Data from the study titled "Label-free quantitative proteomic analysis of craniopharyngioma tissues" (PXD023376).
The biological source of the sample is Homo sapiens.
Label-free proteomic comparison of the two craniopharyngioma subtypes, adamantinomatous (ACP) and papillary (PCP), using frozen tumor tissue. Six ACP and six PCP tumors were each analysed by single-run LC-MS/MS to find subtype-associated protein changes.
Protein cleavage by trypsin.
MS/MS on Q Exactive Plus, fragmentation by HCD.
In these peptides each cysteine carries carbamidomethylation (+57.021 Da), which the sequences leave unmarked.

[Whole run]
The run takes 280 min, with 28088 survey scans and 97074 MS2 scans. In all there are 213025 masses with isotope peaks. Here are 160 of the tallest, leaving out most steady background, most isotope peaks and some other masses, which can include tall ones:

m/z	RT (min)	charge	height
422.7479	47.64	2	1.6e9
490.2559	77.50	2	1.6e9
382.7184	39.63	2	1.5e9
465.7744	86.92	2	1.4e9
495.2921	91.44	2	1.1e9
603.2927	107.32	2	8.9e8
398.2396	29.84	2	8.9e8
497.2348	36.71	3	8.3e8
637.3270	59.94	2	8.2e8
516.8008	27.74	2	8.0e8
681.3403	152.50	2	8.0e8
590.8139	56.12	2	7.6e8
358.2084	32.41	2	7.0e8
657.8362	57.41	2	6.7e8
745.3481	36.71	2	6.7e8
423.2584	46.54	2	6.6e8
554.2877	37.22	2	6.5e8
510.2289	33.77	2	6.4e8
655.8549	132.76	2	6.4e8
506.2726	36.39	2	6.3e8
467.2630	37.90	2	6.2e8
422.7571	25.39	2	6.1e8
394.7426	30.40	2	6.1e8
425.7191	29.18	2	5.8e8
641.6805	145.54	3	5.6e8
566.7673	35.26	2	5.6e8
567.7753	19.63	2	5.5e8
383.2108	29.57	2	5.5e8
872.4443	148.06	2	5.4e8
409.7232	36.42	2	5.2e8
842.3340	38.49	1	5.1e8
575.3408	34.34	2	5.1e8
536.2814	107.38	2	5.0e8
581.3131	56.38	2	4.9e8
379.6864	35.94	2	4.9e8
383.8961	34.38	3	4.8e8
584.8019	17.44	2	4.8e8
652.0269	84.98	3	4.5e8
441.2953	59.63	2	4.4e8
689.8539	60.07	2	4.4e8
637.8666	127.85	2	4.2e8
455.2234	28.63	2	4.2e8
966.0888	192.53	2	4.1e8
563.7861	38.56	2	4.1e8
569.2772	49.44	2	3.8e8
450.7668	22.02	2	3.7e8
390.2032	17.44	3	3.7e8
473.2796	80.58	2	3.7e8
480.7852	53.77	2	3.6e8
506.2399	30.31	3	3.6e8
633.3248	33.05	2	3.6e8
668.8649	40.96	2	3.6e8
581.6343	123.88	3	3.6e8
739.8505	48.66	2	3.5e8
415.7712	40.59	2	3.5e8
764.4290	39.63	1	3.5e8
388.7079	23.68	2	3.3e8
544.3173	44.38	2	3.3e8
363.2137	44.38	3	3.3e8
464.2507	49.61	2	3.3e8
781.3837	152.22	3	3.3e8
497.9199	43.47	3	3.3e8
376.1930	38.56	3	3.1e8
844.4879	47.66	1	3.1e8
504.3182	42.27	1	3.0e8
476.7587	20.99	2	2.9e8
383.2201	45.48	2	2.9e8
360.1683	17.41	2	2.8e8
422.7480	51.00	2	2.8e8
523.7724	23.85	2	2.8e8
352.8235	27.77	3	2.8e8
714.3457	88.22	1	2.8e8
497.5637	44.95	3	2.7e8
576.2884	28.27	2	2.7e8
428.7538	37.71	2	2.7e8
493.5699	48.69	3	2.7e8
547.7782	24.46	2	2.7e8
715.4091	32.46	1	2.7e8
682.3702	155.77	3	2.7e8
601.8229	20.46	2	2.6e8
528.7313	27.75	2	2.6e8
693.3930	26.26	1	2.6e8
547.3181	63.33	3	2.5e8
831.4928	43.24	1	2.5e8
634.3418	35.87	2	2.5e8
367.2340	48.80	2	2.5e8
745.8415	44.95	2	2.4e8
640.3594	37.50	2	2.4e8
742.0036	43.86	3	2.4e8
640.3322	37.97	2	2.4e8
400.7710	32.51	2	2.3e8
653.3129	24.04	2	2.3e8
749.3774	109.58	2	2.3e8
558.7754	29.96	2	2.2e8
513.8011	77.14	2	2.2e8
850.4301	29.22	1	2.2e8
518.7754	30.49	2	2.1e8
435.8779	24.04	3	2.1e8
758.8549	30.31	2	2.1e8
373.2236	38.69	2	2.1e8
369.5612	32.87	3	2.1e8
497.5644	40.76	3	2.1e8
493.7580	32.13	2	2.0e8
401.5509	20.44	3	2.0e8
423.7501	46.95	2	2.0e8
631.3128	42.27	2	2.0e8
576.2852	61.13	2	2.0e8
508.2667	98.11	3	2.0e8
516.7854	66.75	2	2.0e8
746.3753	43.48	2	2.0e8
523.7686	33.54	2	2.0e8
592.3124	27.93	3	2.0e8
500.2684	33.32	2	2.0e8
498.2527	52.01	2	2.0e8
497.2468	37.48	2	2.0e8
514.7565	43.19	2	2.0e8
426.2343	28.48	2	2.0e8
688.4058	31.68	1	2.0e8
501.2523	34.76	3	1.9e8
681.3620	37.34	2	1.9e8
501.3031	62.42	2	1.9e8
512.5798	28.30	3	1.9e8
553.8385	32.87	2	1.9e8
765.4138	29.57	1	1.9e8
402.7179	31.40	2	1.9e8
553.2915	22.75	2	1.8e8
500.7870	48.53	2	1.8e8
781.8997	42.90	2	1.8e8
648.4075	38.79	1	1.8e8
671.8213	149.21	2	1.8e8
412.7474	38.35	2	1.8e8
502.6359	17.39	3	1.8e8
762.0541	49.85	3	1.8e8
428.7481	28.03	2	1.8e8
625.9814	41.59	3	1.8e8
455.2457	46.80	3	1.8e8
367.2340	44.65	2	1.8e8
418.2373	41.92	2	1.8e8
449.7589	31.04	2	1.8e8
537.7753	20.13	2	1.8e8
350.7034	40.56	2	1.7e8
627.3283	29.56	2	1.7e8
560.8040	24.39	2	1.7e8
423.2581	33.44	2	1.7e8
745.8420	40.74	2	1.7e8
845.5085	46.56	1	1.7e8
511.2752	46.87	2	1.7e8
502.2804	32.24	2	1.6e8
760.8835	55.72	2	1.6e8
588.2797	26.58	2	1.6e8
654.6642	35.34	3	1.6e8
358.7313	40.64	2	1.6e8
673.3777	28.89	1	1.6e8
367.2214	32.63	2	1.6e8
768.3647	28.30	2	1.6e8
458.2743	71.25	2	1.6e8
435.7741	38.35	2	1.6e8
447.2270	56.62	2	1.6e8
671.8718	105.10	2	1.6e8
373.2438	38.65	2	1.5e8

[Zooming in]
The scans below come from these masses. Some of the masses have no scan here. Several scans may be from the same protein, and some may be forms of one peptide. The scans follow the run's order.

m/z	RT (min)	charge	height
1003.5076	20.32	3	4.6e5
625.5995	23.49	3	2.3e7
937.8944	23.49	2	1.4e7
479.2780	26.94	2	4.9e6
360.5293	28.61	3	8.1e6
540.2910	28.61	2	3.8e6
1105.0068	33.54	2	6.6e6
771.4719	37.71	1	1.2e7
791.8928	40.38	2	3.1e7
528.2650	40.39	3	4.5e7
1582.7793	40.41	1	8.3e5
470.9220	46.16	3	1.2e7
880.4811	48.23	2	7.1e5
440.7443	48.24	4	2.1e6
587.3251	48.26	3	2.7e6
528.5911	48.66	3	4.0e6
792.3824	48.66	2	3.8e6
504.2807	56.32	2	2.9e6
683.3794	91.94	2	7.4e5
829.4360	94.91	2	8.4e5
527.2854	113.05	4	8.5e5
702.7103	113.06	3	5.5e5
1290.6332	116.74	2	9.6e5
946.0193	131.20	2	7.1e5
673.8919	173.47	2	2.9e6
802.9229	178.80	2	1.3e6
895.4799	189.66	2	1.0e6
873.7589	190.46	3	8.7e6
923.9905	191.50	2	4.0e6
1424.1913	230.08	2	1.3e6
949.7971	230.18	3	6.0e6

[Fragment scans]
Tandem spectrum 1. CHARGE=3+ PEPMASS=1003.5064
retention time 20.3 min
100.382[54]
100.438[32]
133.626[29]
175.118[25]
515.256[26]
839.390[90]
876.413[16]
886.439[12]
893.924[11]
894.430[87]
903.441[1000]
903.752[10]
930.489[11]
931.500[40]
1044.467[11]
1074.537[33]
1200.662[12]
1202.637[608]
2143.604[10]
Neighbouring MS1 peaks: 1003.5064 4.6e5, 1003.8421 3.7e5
What each peak is: none made
Peptide: unassigned

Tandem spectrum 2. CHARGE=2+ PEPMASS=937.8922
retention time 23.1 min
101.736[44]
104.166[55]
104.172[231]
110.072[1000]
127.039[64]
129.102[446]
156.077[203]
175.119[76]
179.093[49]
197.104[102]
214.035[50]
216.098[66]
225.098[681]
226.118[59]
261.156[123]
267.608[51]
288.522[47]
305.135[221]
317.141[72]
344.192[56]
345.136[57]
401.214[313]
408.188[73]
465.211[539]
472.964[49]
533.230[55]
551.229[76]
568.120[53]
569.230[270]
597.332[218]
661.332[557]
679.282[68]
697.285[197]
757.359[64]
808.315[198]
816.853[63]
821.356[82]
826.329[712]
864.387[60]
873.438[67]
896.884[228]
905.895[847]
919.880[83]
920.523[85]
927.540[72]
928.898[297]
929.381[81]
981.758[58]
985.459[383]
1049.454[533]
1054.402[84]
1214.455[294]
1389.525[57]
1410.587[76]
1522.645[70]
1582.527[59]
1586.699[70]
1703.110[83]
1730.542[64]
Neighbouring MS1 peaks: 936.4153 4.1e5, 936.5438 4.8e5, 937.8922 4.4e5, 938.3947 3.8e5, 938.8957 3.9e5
What each peak is: 110.072 immonium H, 129.102 y1-H2O+, 197.104 a2+, 216.098 internal-SQ, 225.098 b2+, 261.156 y2+, 344.192 y3-CH4SO+, 401.214 y4-CH4SO+, 408.188 y3+, 465.211 y4+, 551.229 b5-H2O+, 569.230 b5+, 597.332 y6-CH4SO+, 661.332 y6+, 679.282 b6-H2O+, 697.285 b6+, 757.359 y7-CH4SO+, 808.315 b7-H2O+, 816.853 y14-H2O++, 821.356 y7+, 826.329 b7+, 905.895 precursor-CH4SO++, 928.898 precursor-H2O++, 929.381 precursor-NH3++, 985.459 y9-CH4SO+, 1049.454 y9+, 1214.455 b10+, 1410.587 b12+, 1522.645 y13+, 1586.699 y14-CH4SO+
Peptide: HSQTDQEPMCPVGM(+15.99)NK
ID confidence: very strong
Protein: Collagen alpha-2(IV) chain (COL4A2, P08572)

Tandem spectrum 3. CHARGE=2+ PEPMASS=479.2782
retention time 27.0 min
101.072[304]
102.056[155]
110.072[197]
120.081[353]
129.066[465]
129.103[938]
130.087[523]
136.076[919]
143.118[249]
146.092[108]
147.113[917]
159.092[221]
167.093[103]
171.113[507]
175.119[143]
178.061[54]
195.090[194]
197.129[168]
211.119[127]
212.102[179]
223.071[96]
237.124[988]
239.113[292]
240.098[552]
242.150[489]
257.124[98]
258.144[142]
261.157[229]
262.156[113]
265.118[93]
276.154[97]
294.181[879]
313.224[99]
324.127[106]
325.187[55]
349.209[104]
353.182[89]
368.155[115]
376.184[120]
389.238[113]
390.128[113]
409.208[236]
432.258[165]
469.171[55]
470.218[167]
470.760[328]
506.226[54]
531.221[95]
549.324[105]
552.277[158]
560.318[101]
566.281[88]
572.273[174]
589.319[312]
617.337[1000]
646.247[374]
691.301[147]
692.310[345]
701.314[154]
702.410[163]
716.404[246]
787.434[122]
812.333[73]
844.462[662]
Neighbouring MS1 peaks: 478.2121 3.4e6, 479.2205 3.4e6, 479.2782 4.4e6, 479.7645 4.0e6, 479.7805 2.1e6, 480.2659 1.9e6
What each peak is: 101.072 immonium Q, 143.118 a2+, 171.113 b2+, 175.119 y1+, 242.150 b3+, 257.124 internal-GQA, 258.144 internal-AVS, 262.156 y2+, 432.258 y4+, 470.760 precursor-NH3++, 560.318 y5+, 617.337 y6+, 716.404 y7+, 787.434 y8+, 844.462 y9+
Peptide: IGAVGQAVSR
ID confidence: very strong
Protein: SUN domain-containing protein 1 (SUN1, O94901)

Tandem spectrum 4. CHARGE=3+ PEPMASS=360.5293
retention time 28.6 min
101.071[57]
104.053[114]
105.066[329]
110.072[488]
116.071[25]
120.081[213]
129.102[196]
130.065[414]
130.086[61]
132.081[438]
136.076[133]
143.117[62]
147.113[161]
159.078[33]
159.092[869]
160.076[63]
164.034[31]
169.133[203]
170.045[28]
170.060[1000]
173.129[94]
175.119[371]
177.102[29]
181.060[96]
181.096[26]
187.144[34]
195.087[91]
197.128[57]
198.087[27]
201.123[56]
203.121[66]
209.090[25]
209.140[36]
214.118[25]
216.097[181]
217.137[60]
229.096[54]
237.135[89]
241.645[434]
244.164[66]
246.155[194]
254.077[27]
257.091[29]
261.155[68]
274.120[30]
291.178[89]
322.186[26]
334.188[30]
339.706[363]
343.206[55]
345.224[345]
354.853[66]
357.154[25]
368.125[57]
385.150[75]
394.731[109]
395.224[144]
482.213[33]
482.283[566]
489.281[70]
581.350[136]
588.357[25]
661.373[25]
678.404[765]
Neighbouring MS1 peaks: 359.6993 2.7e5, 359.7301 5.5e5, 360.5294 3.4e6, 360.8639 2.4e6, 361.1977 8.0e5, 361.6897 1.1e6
What each peak is: 101.071 immonium Q, 110.072 immonium H, 159.092 immonium W, 169.133 internal-PV-CO, 175.119 y1+, 197.128 internal-PV, 198.087 internal-SQ-H2O, 209.140 internal-VH-CO, 216.097 internal-SQ, 237.135 internal-VH, 241.645 y4++, 246.155 y2+, 274.120 b2+, 291.178 y5++, 334.188 internal-PVH, 339.706 y6++, 345.224 y3+, 354.853 precursor-NH3+++, 385.150 b3-NH3+, 395.224 y7-NH3++, 482.283 y4+, 581.350 y5+, 661.373 y6-NH3+, 678.404 y6+
Peptide: WSQPVHVAR
ID confidence: very strong
Protein: Protein 4.2 (EPB42, P16452)

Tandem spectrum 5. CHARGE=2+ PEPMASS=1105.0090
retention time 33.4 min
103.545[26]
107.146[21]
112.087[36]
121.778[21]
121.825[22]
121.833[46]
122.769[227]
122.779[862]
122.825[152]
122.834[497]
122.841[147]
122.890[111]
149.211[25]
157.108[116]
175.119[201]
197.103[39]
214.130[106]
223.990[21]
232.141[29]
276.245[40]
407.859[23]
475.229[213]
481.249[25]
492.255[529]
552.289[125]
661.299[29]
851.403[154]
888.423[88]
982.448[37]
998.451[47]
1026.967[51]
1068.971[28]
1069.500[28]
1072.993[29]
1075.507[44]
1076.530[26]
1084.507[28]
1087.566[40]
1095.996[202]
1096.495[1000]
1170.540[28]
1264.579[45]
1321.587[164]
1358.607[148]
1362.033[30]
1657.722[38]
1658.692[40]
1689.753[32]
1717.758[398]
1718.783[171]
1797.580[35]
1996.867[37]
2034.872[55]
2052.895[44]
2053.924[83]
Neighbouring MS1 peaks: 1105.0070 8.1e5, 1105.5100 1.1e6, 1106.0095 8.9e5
What each peak is: 112.087 immonium R-NH3, 157.108 y1-H2O+, 175.119 y1+, 197.103 b2-NH3+, 214.130 b2+, 475.229 y4-NH3+, 481.249 b5+, 492.255 y4+, 552.289 b6+, 661.299 b14++, 851.403 b9+, 888.423 y8+, 982.448 b10+, 998.451 y20++, 1026.967 y21++, 1095.996 precursor-H2O++, 1096.495 precursor-NH3++, 1170.540 y11+, 1264.579 b13+, 1321.587 b14+, 1358.607 y13+, 1657.722 y16+, 1689.753 a18+, 1717.758 b18+, 2034.872 b21+, 2052.895 y21+
Peptide: RGPP(+15.99)GAP(+15.99)GEMGPQGPP(+15.99)GEP(+15.99)GFR
ID confidence: moderate
Protein: Collagen alpha-2(IV) chain (COL4A2, P08572), if the peptide is right

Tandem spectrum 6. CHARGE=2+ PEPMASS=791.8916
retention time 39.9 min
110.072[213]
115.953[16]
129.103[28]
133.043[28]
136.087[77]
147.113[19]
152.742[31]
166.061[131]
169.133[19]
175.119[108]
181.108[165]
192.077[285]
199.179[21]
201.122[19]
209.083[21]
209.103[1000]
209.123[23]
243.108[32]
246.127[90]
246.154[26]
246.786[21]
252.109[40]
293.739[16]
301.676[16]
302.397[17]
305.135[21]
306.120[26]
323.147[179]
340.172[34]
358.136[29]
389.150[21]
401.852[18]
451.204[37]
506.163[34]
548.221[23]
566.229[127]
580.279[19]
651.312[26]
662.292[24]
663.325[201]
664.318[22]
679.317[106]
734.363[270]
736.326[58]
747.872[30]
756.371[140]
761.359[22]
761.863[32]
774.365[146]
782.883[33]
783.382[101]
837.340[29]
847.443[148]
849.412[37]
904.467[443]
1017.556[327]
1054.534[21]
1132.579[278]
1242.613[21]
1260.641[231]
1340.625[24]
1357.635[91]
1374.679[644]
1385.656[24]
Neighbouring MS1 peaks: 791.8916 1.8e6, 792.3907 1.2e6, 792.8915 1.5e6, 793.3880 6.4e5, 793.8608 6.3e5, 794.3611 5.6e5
What each peak is: 110.072 immonium H, 133.043 immonium C(cam), 175.119 y1+, 181.108 a2+, 209.103 b2+, 243.108 internal-NQ, 246.154 y2+, 252.109 internal-HN, 305.135 b3-H2O+, 306.120 b3-NH3+, 323.147 b3+, 358.136 internal-NQD, 451.204 b4+, 548.221 b5-H2O+, 566.229 b5+, 662.292 b6-NH3+, 663.325 y6+, 679.317 b6+, 734.363 y7+, 756.371 y14++, 782.883 precursor-H2O++, 783.382 precursor-NH3++, 847.443 y8+, 849.412 b8+, 904.467 y9+, 1017.556 y10+, 1132.579 y11+, 1242.613 y12-H2O+, 1260.641 y12+, 1357.635 y13-NH3+, 1374.679 y13+
Peptide: AHNQDLGLAGSCLAR
ID confidence: very strong
Protein: Collagen alpha-2(IV) chain (COL4A2, P08572)

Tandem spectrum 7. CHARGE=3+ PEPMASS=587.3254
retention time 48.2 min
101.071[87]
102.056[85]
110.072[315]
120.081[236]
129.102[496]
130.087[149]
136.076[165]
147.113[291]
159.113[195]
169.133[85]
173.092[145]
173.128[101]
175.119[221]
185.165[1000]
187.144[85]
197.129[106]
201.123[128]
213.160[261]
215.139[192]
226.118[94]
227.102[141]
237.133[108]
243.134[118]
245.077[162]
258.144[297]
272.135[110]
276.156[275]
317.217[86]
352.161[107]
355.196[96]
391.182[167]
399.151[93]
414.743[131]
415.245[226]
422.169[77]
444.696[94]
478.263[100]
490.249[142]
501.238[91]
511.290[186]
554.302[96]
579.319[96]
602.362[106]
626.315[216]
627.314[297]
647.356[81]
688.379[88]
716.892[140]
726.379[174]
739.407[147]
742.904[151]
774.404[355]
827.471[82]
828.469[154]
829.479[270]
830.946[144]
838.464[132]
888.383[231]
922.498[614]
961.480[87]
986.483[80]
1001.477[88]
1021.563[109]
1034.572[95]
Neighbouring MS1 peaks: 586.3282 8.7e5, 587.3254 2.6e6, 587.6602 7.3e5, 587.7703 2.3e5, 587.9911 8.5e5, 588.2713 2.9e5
What each peak is: 102.056 immonium E, 110.072 immonium H, 129.102 y1-H2O+, 130.087 y1-NH3+, 147.113 y1+, 169.133 internal-VP-CO, 185.165 a2+, 197.129 internal-VP, 213.160 b2+, 227.102 internal-PE, 237.133 internal-VH, 245.077 internal-DE, 258.144 y2-H2O+, 276.156 y2+, 352.161 internal-HVD, 355.196 internal-PEK, 391.182 y3+, 399.151 internal-DGPE, 478.263 y13+++, 490.249 y4+, 511.290 y9++, 554.302 y15+++, 627.314 y5+, 688.379 y12++, 716.892 y13++, 726.379 y6+, 739.407 b7+, 742.904 b14++, 774.404 y14++, 830.946 y15++, 838.464 b8+, 922.498 y8+, 1021.563 y9+, 1034.572 b10+
Peptide: VLDGPEKVPVVHVDEK
ID confidence: very strong
Protein: Nuclear pore membrane glycoprotein 210 (NUP210, Q8TEM1)

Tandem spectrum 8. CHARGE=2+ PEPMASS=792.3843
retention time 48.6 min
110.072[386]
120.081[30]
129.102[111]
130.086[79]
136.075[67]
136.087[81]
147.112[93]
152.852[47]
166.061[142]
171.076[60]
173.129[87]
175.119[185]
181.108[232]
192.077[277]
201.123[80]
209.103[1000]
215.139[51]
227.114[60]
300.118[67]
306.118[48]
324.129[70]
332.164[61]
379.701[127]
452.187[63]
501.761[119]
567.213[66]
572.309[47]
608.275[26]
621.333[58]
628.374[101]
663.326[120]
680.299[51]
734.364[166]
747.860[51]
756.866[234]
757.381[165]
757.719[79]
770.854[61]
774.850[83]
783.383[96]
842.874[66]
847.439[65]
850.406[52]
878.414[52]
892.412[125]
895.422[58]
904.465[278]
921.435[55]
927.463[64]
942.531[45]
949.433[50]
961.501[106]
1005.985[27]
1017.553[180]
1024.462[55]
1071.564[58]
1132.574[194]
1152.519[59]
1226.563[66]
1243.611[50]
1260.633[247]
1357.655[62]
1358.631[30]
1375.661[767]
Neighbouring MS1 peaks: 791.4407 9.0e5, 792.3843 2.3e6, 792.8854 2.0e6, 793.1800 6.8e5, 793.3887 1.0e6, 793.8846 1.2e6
Compared with scan 6, the neutral mass is about 0.99 Da heavier. Shared peaks include scan 6's y1+, y6+, y7+, y8+, y9+, y10+, y11+ and y12+. Shifted by that mass: that scan's b3+ to 324.129, b4+ to 452.187, b5+ to 567.213, b6+ to 680.299, b8+ to 850.406.
What each peak is: 110.072 immonium H, 175.119 y1+, 181.108 a2+, 209.103 b2+, 306.118 b3-H2O+, 324.129 b3+, 452.187 b4+, 567.213 b5+, 663.326 y6+, 680.299 b6+, 734.364 y7+, 747.860 y14-H2O++, 756.866 y14++, 783.383 precursor-H2O++, 847.439 y8+, 850.406 b8+, 904.465 y9+, 921.435 b9+, 1017.553 y10+, 1132.574 y11+, 1243.611 y12-NH3+, 1260.633 y12+, 1357.655 y13-H2O+, 1358.631 y13-NH3+, 1375.661 y13+
Peptide: AHN(+0.98)QDLGLAGSCLAR
ID confidence: very strong
Protein: Collagen alpha-2(IV) chain (COL4A2, P08572)

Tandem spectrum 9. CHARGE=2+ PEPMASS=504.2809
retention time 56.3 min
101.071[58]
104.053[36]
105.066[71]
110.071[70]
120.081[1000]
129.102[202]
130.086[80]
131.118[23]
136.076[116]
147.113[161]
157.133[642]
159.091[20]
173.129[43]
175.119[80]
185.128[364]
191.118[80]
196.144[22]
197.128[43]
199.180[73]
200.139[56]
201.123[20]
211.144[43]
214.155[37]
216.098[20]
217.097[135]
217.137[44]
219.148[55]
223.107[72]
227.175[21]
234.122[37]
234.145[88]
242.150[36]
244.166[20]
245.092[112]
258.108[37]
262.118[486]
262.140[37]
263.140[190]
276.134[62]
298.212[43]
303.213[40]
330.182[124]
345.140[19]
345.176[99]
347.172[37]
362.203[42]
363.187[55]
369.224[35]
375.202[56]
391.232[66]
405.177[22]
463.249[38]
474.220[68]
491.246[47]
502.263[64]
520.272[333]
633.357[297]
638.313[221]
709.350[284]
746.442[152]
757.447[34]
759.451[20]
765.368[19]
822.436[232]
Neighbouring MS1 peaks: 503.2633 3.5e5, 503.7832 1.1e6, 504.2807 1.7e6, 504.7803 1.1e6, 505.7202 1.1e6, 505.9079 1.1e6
What each peak is: 120.081 immonium F, 129.102 y1-H2O+, 130.086 y1-NH3+, 147.113 y1+, 199.180 internal-IL-CO, 216.098 internal-TN, 227.175 internal-IL, 234.122 a2+, 245.092 b2-NH3+, 262.118 b2+, 345.176 y3-NH3+, 362.203 y3+, 375.202 b3+, 463.249 y4+, 502.263 y5-H2O+, 520.272 y5+, 633.357 y6+, 746.442 y7+
Peptide: FNILGTNTK
ID confidence: very strong
Protein: Signal transducer and activator of transcription 3 (STAT3, P40763)

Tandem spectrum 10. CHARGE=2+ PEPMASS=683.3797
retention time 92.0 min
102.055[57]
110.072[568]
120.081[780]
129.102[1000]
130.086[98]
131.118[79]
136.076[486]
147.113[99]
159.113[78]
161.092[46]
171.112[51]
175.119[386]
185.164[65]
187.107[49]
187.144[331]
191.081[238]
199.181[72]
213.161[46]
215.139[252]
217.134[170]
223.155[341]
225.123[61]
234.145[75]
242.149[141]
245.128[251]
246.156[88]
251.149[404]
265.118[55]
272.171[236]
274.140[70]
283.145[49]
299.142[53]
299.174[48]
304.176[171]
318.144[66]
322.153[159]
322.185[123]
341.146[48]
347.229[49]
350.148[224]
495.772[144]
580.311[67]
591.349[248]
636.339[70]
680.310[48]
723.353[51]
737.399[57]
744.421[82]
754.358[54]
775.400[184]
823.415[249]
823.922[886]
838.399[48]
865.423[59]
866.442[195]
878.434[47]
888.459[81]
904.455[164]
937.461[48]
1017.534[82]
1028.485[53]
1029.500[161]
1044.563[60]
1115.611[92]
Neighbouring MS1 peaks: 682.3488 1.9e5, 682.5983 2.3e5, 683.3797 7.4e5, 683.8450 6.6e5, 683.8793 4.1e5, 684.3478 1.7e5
What each peak is: 110.072 immonium H, 120.081 immonium F, 129.102 y1-H2O+, 130.086 y1-NH3+, 147.113 y1+, 223.155 a2+, 234.145 y2+, 251.149 b2+, 304.176 b3-H2O+, 322.185 b3+, 341.146 internal-PDQ, 347.229 y3+, 591.349 y5+, 775.400 b7+, 1044.563 y9+, 1115.611 y10+
Peptide: HLAPDQIPFISK
ID confidence: very strong
Protein: WD repeat-containing protein 19 (WDR19, Q8NEZ3)

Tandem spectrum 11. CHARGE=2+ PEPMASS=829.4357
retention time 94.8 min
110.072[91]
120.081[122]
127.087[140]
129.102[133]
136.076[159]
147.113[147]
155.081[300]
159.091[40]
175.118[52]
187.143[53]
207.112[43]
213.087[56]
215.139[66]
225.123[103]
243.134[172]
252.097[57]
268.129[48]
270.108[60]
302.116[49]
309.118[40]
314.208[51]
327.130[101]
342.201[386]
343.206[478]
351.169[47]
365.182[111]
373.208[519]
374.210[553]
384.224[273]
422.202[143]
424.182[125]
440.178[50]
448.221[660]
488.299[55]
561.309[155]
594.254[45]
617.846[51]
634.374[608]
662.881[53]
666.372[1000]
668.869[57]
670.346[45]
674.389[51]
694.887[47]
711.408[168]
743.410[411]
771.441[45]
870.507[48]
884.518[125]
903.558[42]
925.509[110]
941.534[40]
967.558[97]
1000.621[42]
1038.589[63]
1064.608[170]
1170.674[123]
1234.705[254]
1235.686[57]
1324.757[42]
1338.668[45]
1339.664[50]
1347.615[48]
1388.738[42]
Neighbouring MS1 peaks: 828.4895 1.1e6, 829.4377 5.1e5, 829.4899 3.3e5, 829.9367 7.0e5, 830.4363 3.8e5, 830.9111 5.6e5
What each peak is: 129.102 y1-H2O+, 147.113 y1+, 252.097 b3-H2O+, 268.129 internal-GPP(+15.99), 270.108 b3+, 302.116 internal-PGM(+15.99), 309.118 b4-H2O+, 327.130 b4+, 351.169 y3+, 365.182 internal-PGPP(+15.99), 384.224 y4-CH4SO+, 422.202 internal-PGPP(+15.99)G, 424.182 b5+, 448.221 y4+, 561.309 y5+, 594.254 b7+, 617.846 y12++, 634.374 y13-CH4SO++, 662.881 y14-CH4SO++, 666.372 y13++, 674.389 y6+, 694.887 y14++, 711.408 y15-CH4SO++, 743.410 y15++, 870.507 y8+, 967.558 y9+, 1000.621 y10-CH4SO+, 1064.608 y10+, 1324.757 y14-CH4SO+
Peptide: GDPGPP(+15.99)GPPPVILPGM(+15.99)K
ID confidence: weak
Alternatives: GDPGPP(+15.99)GPPPVILP(+15.99)GMK [very weak]
The fragments leave the site open.
Protein: Collagen alpha-2(IV) chain (COL4A2, P08572), if the peptide is right

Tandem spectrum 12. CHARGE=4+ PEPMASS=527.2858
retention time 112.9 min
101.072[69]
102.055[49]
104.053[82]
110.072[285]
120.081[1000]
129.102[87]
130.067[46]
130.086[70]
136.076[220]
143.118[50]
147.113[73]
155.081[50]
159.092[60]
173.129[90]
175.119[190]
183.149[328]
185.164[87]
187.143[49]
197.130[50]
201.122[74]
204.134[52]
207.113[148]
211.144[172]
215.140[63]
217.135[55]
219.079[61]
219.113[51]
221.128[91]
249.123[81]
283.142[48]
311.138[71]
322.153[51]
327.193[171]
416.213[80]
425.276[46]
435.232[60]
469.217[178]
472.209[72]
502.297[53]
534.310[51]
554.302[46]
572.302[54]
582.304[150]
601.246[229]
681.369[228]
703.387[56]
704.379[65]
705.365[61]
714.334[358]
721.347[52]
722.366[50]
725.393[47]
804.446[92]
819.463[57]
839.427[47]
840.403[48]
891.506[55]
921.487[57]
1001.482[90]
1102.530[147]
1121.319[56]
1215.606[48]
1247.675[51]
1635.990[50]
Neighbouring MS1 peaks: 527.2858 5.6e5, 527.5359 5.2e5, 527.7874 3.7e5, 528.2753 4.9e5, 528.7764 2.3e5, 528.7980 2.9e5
What each peak is: 102.055 immonium E, 110.072 immonium H, 120.081 immonium F, 173.129 internal-TV-CO, 175.119 y1+, 183.149 internal-PI-CO, 187.143 internal-LT-CO, 197.130 internal-VP, 201.122 internal-TV, 211.144 internal-PI, 215.140 internal-LT, 217.135 a2+, 322.153 internal-PSH, 425.276 internal-PILT, 435.232 internal-PSHI, 469.217 b4+, 472.209 y3+, 582.304 b5+, 601.246 y4+, 681.369 b6+, 704.379 y12-H2O++, 714.334 y5+, 819.463 y14++, 891.506 b8+, 1001.482 y8+, 1102.530 y9+, 1215.606 y10+
Peptide: FPSHIVPILTSTVIECHR
ID confidence: very strong
Protein: WD repeat-containing protein 19 (WDR19, Q8NEZ3)

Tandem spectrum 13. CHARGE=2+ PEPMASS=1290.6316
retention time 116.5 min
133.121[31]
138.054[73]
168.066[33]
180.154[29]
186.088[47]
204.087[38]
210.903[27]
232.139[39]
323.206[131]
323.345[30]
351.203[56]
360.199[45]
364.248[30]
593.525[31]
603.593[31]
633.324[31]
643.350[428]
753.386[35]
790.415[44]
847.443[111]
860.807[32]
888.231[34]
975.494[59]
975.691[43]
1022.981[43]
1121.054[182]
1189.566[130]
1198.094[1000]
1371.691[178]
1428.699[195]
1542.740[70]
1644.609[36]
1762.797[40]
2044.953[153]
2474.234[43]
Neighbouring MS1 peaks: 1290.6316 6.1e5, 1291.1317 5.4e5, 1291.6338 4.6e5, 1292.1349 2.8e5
What each peak is: 186.088 b2+, 232.139 y2+, 351.203 internal-PGPV, 360.199 y3+, 643.350 y6+, 790.415 y7+, 847.443 y8+, 975.494 y9+, 1022.981 y20++, 1121.054 y22++, 1189.566 y24-NH3++, 1198.094 y24++, 1371.691 y13+, 1428.699 y14+, 1542.740 y15+, 2044.953 y20+
Peptide: GQPGPVGPQGYNGP(+15.99)P(+15.99)GLQGFP(+15.99)GLQGR
ID confidence: weak
Protein: Collagen alpha-2(IV) chain (COL4A2, P08572), if the peptide is right

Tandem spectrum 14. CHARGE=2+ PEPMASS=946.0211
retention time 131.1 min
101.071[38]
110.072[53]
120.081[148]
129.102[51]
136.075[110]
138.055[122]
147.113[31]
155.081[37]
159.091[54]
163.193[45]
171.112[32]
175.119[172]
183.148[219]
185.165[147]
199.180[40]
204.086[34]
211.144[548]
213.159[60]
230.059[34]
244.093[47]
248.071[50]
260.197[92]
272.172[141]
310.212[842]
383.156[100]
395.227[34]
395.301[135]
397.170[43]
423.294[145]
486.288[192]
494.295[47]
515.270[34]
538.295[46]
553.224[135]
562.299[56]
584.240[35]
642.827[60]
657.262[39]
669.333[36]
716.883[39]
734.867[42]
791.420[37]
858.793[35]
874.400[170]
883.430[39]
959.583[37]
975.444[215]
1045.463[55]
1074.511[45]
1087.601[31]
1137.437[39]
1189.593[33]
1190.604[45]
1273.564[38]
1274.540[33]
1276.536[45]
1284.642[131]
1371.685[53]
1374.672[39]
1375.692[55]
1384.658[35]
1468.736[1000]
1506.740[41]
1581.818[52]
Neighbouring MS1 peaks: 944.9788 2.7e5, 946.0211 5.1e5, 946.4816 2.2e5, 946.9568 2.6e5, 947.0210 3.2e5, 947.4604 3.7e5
What each peak is: 101.071 immonium Q, 155.081 internal-PG, 175.119 y1+, 183.148 a2+, 185.165 internal-LV-CO, 211.144 b2+, 213.159 internal-LV, 310.212 b3+, 395.227 internal-LPSP, 395.301 a4+, 423.294 b4+, 494.295 internal-PSPLV, 642.827 y12++, 734.867 y14++, 791.420 y15++, 874.400 y8+, 975.444 y9+, 1074.511 y10+, 1284.642 y12+, 1371.685 y13+, 1468.736 y14+, 1581.818 y15+
Peptide: PLVLPSPLVTPGSNSQER
ID confidence: very strong
Protein: Serine/threonine-protein phosphatase 1 regulatory subunit 10 (PPP1R10, Q96QC0)

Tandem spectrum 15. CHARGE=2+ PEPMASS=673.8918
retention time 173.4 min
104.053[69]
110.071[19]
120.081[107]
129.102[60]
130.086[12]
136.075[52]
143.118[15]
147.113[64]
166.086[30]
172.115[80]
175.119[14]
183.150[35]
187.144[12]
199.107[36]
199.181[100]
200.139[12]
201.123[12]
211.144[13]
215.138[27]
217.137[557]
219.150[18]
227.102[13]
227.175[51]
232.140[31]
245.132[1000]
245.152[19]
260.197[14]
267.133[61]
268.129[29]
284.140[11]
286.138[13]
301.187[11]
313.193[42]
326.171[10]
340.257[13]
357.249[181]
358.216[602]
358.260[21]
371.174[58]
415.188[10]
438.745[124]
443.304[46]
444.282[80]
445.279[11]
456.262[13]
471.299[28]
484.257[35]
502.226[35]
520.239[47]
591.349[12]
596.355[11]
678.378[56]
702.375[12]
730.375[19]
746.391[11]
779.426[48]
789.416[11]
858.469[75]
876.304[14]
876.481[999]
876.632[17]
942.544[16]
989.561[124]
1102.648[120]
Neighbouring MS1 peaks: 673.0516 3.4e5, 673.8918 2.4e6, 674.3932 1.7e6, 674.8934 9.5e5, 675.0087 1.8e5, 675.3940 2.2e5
What each peak is: 104.053 immonium M, 120.081 immonium F, 129.102 y1-H2O+, 130.086 y1-NH3+, 147.113 y1+, 183.150 internal-IP-CO, 199.107 internal-PT, 199.181 internal-LL-CO, 211.144 internal-IP, 217.137 a2+, 227.175 internal-LL, 245.132 b2+, 260.197 y2+, 268.129 internal-PTS-H2O, 286.138 internal-PTS, 340.257 internal-LLI, 357.249 y3+, 358.216 b3+, 438.745 y8++, 443.304 a4+, 444.282 y4+, 471.299 b4+, 520.239 internal-PTSFS, 591.349 y5+, 678.378 y6+, 779.426 y7+, 858.469 y8-H2O+, 876.481 y8+, 989.561 y9+, 1102.648 y10+
Peptide: MLLIPTSFSPLK
ID confidence: very strong
Protein: Protein NipSnap homolog 3A (NIPSNAP3A, Q9UFN0)

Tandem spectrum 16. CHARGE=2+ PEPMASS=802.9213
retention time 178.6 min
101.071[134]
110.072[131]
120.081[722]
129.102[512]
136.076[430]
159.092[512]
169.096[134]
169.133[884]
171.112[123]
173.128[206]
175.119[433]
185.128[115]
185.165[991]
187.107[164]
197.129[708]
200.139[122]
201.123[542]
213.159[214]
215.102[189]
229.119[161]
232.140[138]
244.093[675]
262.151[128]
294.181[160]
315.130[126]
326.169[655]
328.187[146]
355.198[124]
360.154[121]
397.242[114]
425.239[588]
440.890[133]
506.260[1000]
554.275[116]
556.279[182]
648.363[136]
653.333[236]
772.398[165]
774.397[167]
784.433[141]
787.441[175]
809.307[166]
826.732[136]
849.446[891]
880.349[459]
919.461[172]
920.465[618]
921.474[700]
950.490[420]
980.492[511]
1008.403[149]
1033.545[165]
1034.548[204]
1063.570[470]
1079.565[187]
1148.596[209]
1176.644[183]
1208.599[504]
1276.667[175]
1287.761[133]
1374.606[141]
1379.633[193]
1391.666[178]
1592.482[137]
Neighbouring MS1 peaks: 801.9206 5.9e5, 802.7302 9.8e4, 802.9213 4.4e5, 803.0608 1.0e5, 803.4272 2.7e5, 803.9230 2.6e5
What each peak is: 120.081 immonium F, 129.102 y1-H2O+, 173.128 a2+, 201.123 b2+, 294.181 y2+, 326.169 internal-PVE, 328.187 internal-VEV, 360.154 internal-FPD, 397.242 b4+, 425.239 internal-PVEV, 506.260 y4+, 556.279 internal-PVEVM, 653.333 y5+, 849.446 y7+, 980.492 y8+, 1079.565 y9+, 1208.599 y10+
Peptide: VTPVEVMPVFPDFK
ID confidence: very strong
Protein: RNA polymerase II-associated factor 1 homolog (PAF1, Q8N7H5)

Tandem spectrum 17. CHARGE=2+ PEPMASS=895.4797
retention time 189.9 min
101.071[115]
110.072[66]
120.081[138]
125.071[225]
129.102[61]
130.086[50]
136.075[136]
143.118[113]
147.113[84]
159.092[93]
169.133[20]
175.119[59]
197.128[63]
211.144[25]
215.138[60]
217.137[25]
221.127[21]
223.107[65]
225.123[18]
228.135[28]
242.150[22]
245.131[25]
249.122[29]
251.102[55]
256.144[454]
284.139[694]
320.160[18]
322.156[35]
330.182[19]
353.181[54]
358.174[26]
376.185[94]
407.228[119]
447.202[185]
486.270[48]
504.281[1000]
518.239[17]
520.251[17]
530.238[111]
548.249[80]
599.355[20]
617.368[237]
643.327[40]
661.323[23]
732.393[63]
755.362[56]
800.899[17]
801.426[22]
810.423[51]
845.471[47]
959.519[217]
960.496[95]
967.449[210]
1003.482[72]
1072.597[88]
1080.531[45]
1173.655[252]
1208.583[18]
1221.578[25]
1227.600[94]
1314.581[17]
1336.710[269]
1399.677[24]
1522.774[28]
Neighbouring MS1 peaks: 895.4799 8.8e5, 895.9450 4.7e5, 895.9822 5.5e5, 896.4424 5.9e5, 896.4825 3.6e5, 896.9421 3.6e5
What each peak is: 129.102 y1-H2O+, 130.086 y1-NH3+, 136.075 immonium Y, 143.118 a2+, 147.113 y1+, 159.092 immonium W, 169.133 internal-VP-CO, 197.128 internal-VP, 211.144 internal-LP, 215.138 internal-TI, 228.135 internal-IN, 256.144 internal-PW-CO, 284.139 internal-PW, 358.174 internal-PPY, 407.228 y3+, 447.202 internal-PWY, 486.270 y4-H2O+, 504.281 y4+, 548.249 internal-PWYT, 617.368 y5+, 732.393 y6+, 801.426 y13-H2O++, 810.423 y13++, 845.471 y7+, 959.519 y8+, 1072.597 y9+, 1173.655 y10+, 1336.710 y11+, 1522.774 y12+
Peptide: AVPWYTINLDLPPYK
ID confidence: very strong
Protein: Acid ceramidase (ASAH1, Q13510)

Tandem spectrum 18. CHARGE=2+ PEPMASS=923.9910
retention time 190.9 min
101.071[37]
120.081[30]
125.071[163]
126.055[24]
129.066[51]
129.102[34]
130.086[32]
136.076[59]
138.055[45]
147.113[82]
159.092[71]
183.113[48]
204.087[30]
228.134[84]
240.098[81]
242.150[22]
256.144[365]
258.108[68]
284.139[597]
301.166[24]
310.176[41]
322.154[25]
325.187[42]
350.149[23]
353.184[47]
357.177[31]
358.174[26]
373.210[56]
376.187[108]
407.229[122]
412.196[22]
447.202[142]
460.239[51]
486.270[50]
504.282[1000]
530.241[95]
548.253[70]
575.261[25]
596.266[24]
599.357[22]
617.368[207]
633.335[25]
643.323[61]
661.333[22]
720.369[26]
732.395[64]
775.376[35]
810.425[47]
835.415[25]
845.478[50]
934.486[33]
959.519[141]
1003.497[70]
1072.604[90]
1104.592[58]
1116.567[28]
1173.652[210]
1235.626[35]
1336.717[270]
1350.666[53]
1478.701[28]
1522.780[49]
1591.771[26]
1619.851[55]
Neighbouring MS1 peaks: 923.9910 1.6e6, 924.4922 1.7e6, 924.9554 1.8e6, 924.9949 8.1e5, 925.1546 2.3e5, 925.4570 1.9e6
Relative to scan 17, the neutral mass is about 57.02 Da heavier. Recurring here: that scan's y5+, y6+, y7+, y8+, y9+, y10+, y11+ and y13++.
What each peak is: 101.071 a2+, 129.066 b2+, 129.102 y1-H2O+, 130.086 y1-NH3+, 136.076 immonium Y, 147.113 y1+, 159.092 immonium W, 228.134 b3+, 256.144 internal-PW-CO, 284.139 internal-PW, 310.176 y2+, 322.154 internal-WY-CO, 325.187 b4+, 350.149 internal-WY, 358.174 internal-PPY, 407.229 y3+, 447.202 internal-PWY, 486.270 y4-H2O+, 504.282 y4+, 548.253 internal-PWYT, 617.368 y5+, 661.333 internal-PWYTI, 732.395 y6+, 775.376 b7+, 810.425 y13++, 845.478 y7+, 959.519 y8+, 1072.604 y9+, 1173.652 y10+, 1336.717 y11+, 1619.851 y13+
Peptide: GAVPWYTINLDLPPYK
ID confidence: very strong
Protein: Acid ceramidase (ASAH1, Q13510)

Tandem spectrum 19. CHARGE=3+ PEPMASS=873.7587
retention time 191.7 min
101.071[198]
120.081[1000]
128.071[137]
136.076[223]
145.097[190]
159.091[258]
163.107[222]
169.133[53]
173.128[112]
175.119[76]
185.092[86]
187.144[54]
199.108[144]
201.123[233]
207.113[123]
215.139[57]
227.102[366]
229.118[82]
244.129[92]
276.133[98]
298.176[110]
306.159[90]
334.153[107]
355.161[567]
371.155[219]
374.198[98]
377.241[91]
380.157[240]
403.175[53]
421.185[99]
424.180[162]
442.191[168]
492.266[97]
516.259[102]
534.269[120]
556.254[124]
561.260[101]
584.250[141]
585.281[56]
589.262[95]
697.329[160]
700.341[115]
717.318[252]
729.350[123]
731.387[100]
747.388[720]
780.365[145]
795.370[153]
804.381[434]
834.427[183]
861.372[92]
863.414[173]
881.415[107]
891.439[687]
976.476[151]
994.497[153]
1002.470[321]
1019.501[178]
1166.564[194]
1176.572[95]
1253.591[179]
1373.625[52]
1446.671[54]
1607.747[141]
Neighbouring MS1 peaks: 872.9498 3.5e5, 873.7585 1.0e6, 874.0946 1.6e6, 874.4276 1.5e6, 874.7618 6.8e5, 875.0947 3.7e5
What each peak is: none made
Peptide: none found

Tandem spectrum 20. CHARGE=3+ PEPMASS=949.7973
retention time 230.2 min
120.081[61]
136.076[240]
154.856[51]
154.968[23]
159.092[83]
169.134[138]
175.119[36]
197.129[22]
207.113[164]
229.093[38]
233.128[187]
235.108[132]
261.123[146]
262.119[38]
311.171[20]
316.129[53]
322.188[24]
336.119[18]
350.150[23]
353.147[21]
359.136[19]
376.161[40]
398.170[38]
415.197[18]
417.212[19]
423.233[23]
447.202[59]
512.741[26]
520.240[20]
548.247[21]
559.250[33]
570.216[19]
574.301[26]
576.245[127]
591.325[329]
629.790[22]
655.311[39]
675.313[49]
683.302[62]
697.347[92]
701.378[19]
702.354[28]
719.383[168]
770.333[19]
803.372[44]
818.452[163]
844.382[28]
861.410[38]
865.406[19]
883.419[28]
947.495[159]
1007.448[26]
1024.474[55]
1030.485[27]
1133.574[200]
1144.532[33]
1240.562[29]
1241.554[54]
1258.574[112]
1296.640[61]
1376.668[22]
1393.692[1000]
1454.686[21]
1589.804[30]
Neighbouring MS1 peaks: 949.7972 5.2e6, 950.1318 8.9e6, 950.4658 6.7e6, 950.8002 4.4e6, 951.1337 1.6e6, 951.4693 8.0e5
What each peak is: 120.081 immonium F, 136.076 immonium Y, 159.092 immonium W, 169.134 internal-PV-CO, 175.119 y1+, 197.129 internal-PV, 207.113 a2+, 229.093 internal-NN, 233.128 internal-PY-CO, 235.108 b2+, 261.123 internal-PY, 262.119 internal-FN, 311.171 internal-NPV, 316.129 internal-WE, 322.188 y2+, 350.150 internal-YW, 376.161 internal-FNN, 398.170 b3+, 415.197 internal-WEV, 417.212 internal-PATF, 423.233 y3+, 447.202 internal-PYW, 574.301 y5-NH3+, 576.245 internal-PYWE, 591.325 y5+, 675.313 internal-PYWEV, 697.347 y11++, 701.378 y6-H2O+, 702.354 y6-NH3+, 719.383 y6+, 803.372 internal-PYWEVQ, 818.452 y7+, 865.406 b8-NH3+, 947.495 y8+, 1133.574 y9+, 1240.562 b11-NH3+, 1296.640 y10+, 1376.668 y11-NH3+, 1393.692 y11+, 1589.804 y13+
Peptide: AYYNGISLFNNPVPYWEVQPATFR via the M+1 peak
ID confidence: strong
Protein: Biglycan (BGN, P21810)

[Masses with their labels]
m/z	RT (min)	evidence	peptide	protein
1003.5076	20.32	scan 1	not assigned	-
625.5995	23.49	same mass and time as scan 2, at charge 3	HSQTDQEPMCPVGM(+15.99)NK	COL4A2
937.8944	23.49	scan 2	HSQTDQEPMCPVGM(+15.99)NK	COL4A2
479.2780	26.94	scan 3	IGAVGQAVSR	SUN1
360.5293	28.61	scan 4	WSQPVHVAR	EPB42
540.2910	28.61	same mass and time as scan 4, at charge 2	WSQPVHVAR	EPB42
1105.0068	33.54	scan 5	RGPP(+15.99)GAP(+15.99)GEMGPQGPP(+15.99)GEP(+15.99)GFR (uncertain)	COL4A2, if the peptide is right
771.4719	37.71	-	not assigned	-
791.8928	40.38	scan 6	AHNQDLGLAGSCLAR	COL4A2
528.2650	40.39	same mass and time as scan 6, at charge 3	AHNQDLGLAGSCLAR	COL4A2
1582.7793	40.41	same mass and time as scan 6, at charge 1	AHNQDLGLAGSCLAR	COL4A2
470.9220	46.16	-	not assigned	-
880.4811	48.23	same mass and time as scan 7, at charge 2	VLDGPEKVPVVHVDEK	NUP210
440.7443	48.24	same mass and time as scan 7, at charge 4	VLDGPEKVPVVHVDEK	NUP210
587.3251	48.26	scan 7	VLDGPEKVPVVHVDEK	NUP210
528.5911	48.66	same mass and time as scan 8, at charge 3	AHN(+0.98)QDLGLAGSCLAR	COL4A2
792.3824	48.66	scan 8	AHN(+0.98)QDLGLAGSCLAR	COL4A2
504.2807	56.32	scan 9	FNILGTNTK	STAT3
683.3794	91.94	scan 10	HLAPDQIPFISK	WDR19
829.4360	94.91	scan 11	GDPGPP(+15.99)GPPPVILPGM(+15.99)K (only a guess)	COL4A2, if the peptide is right
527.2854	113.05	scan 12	FPSHIVPILTSTVIECHR	WDR19
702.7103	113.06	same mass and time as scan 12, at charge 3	FPSHIVPILTSTVIECHR	WDR19
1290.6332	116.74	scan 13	GQPGPVGPQGYNGP(+15.99)P(+15.99)GLQGFP(+15.99)GLQGR (only a guess)	COL4A2, if the peptide is right
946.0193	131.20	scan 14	PLVLPSPLVTPGSNSQER	PPP1R10
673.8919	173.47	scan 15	MLLIPTSFSPLK	NIPSNAP3A
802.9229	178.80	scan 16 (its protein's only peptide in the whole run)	VTPVEVMPVFPDFK	PAF1 (rests on one peptide)
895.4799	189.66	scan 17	AVPWYTINLDLPPYK	ASAH1
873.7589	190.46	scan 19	not assigned	-
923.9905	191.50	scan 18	GAVPWYTINLDLPPYK	ASAH1
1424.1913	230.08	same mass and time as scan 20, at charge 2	AYYNGISLFNNPVPYWEVQPATFR via the M+1 peak	BGN
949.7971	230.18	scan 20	AYYNGISLFNNPVPYWEVQPATFR via the M+1 peak	BGN

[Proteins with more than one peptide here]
- Scans 2, 6 and 8: 2 peptides of Collagen alpha-2(IV) chain (COL4A2, P08572). These scans cover residues 1495-1510 and 1526-1540 of its 1712 residues. Scans 5, 11 and 13 may belong here too.
- Scans 10 and 12: 2 peptides of WD repeat-containing protein 19 (WDR19, Q8NEZ3). These scans cover residues 768-779 and 1186-1203 of its 1342 residues.
- Scans 17 and 18: 2 peptides of Acid ceramidase (ASAH1, Q13510). These scans cover residues 45-60 of its 395 residues.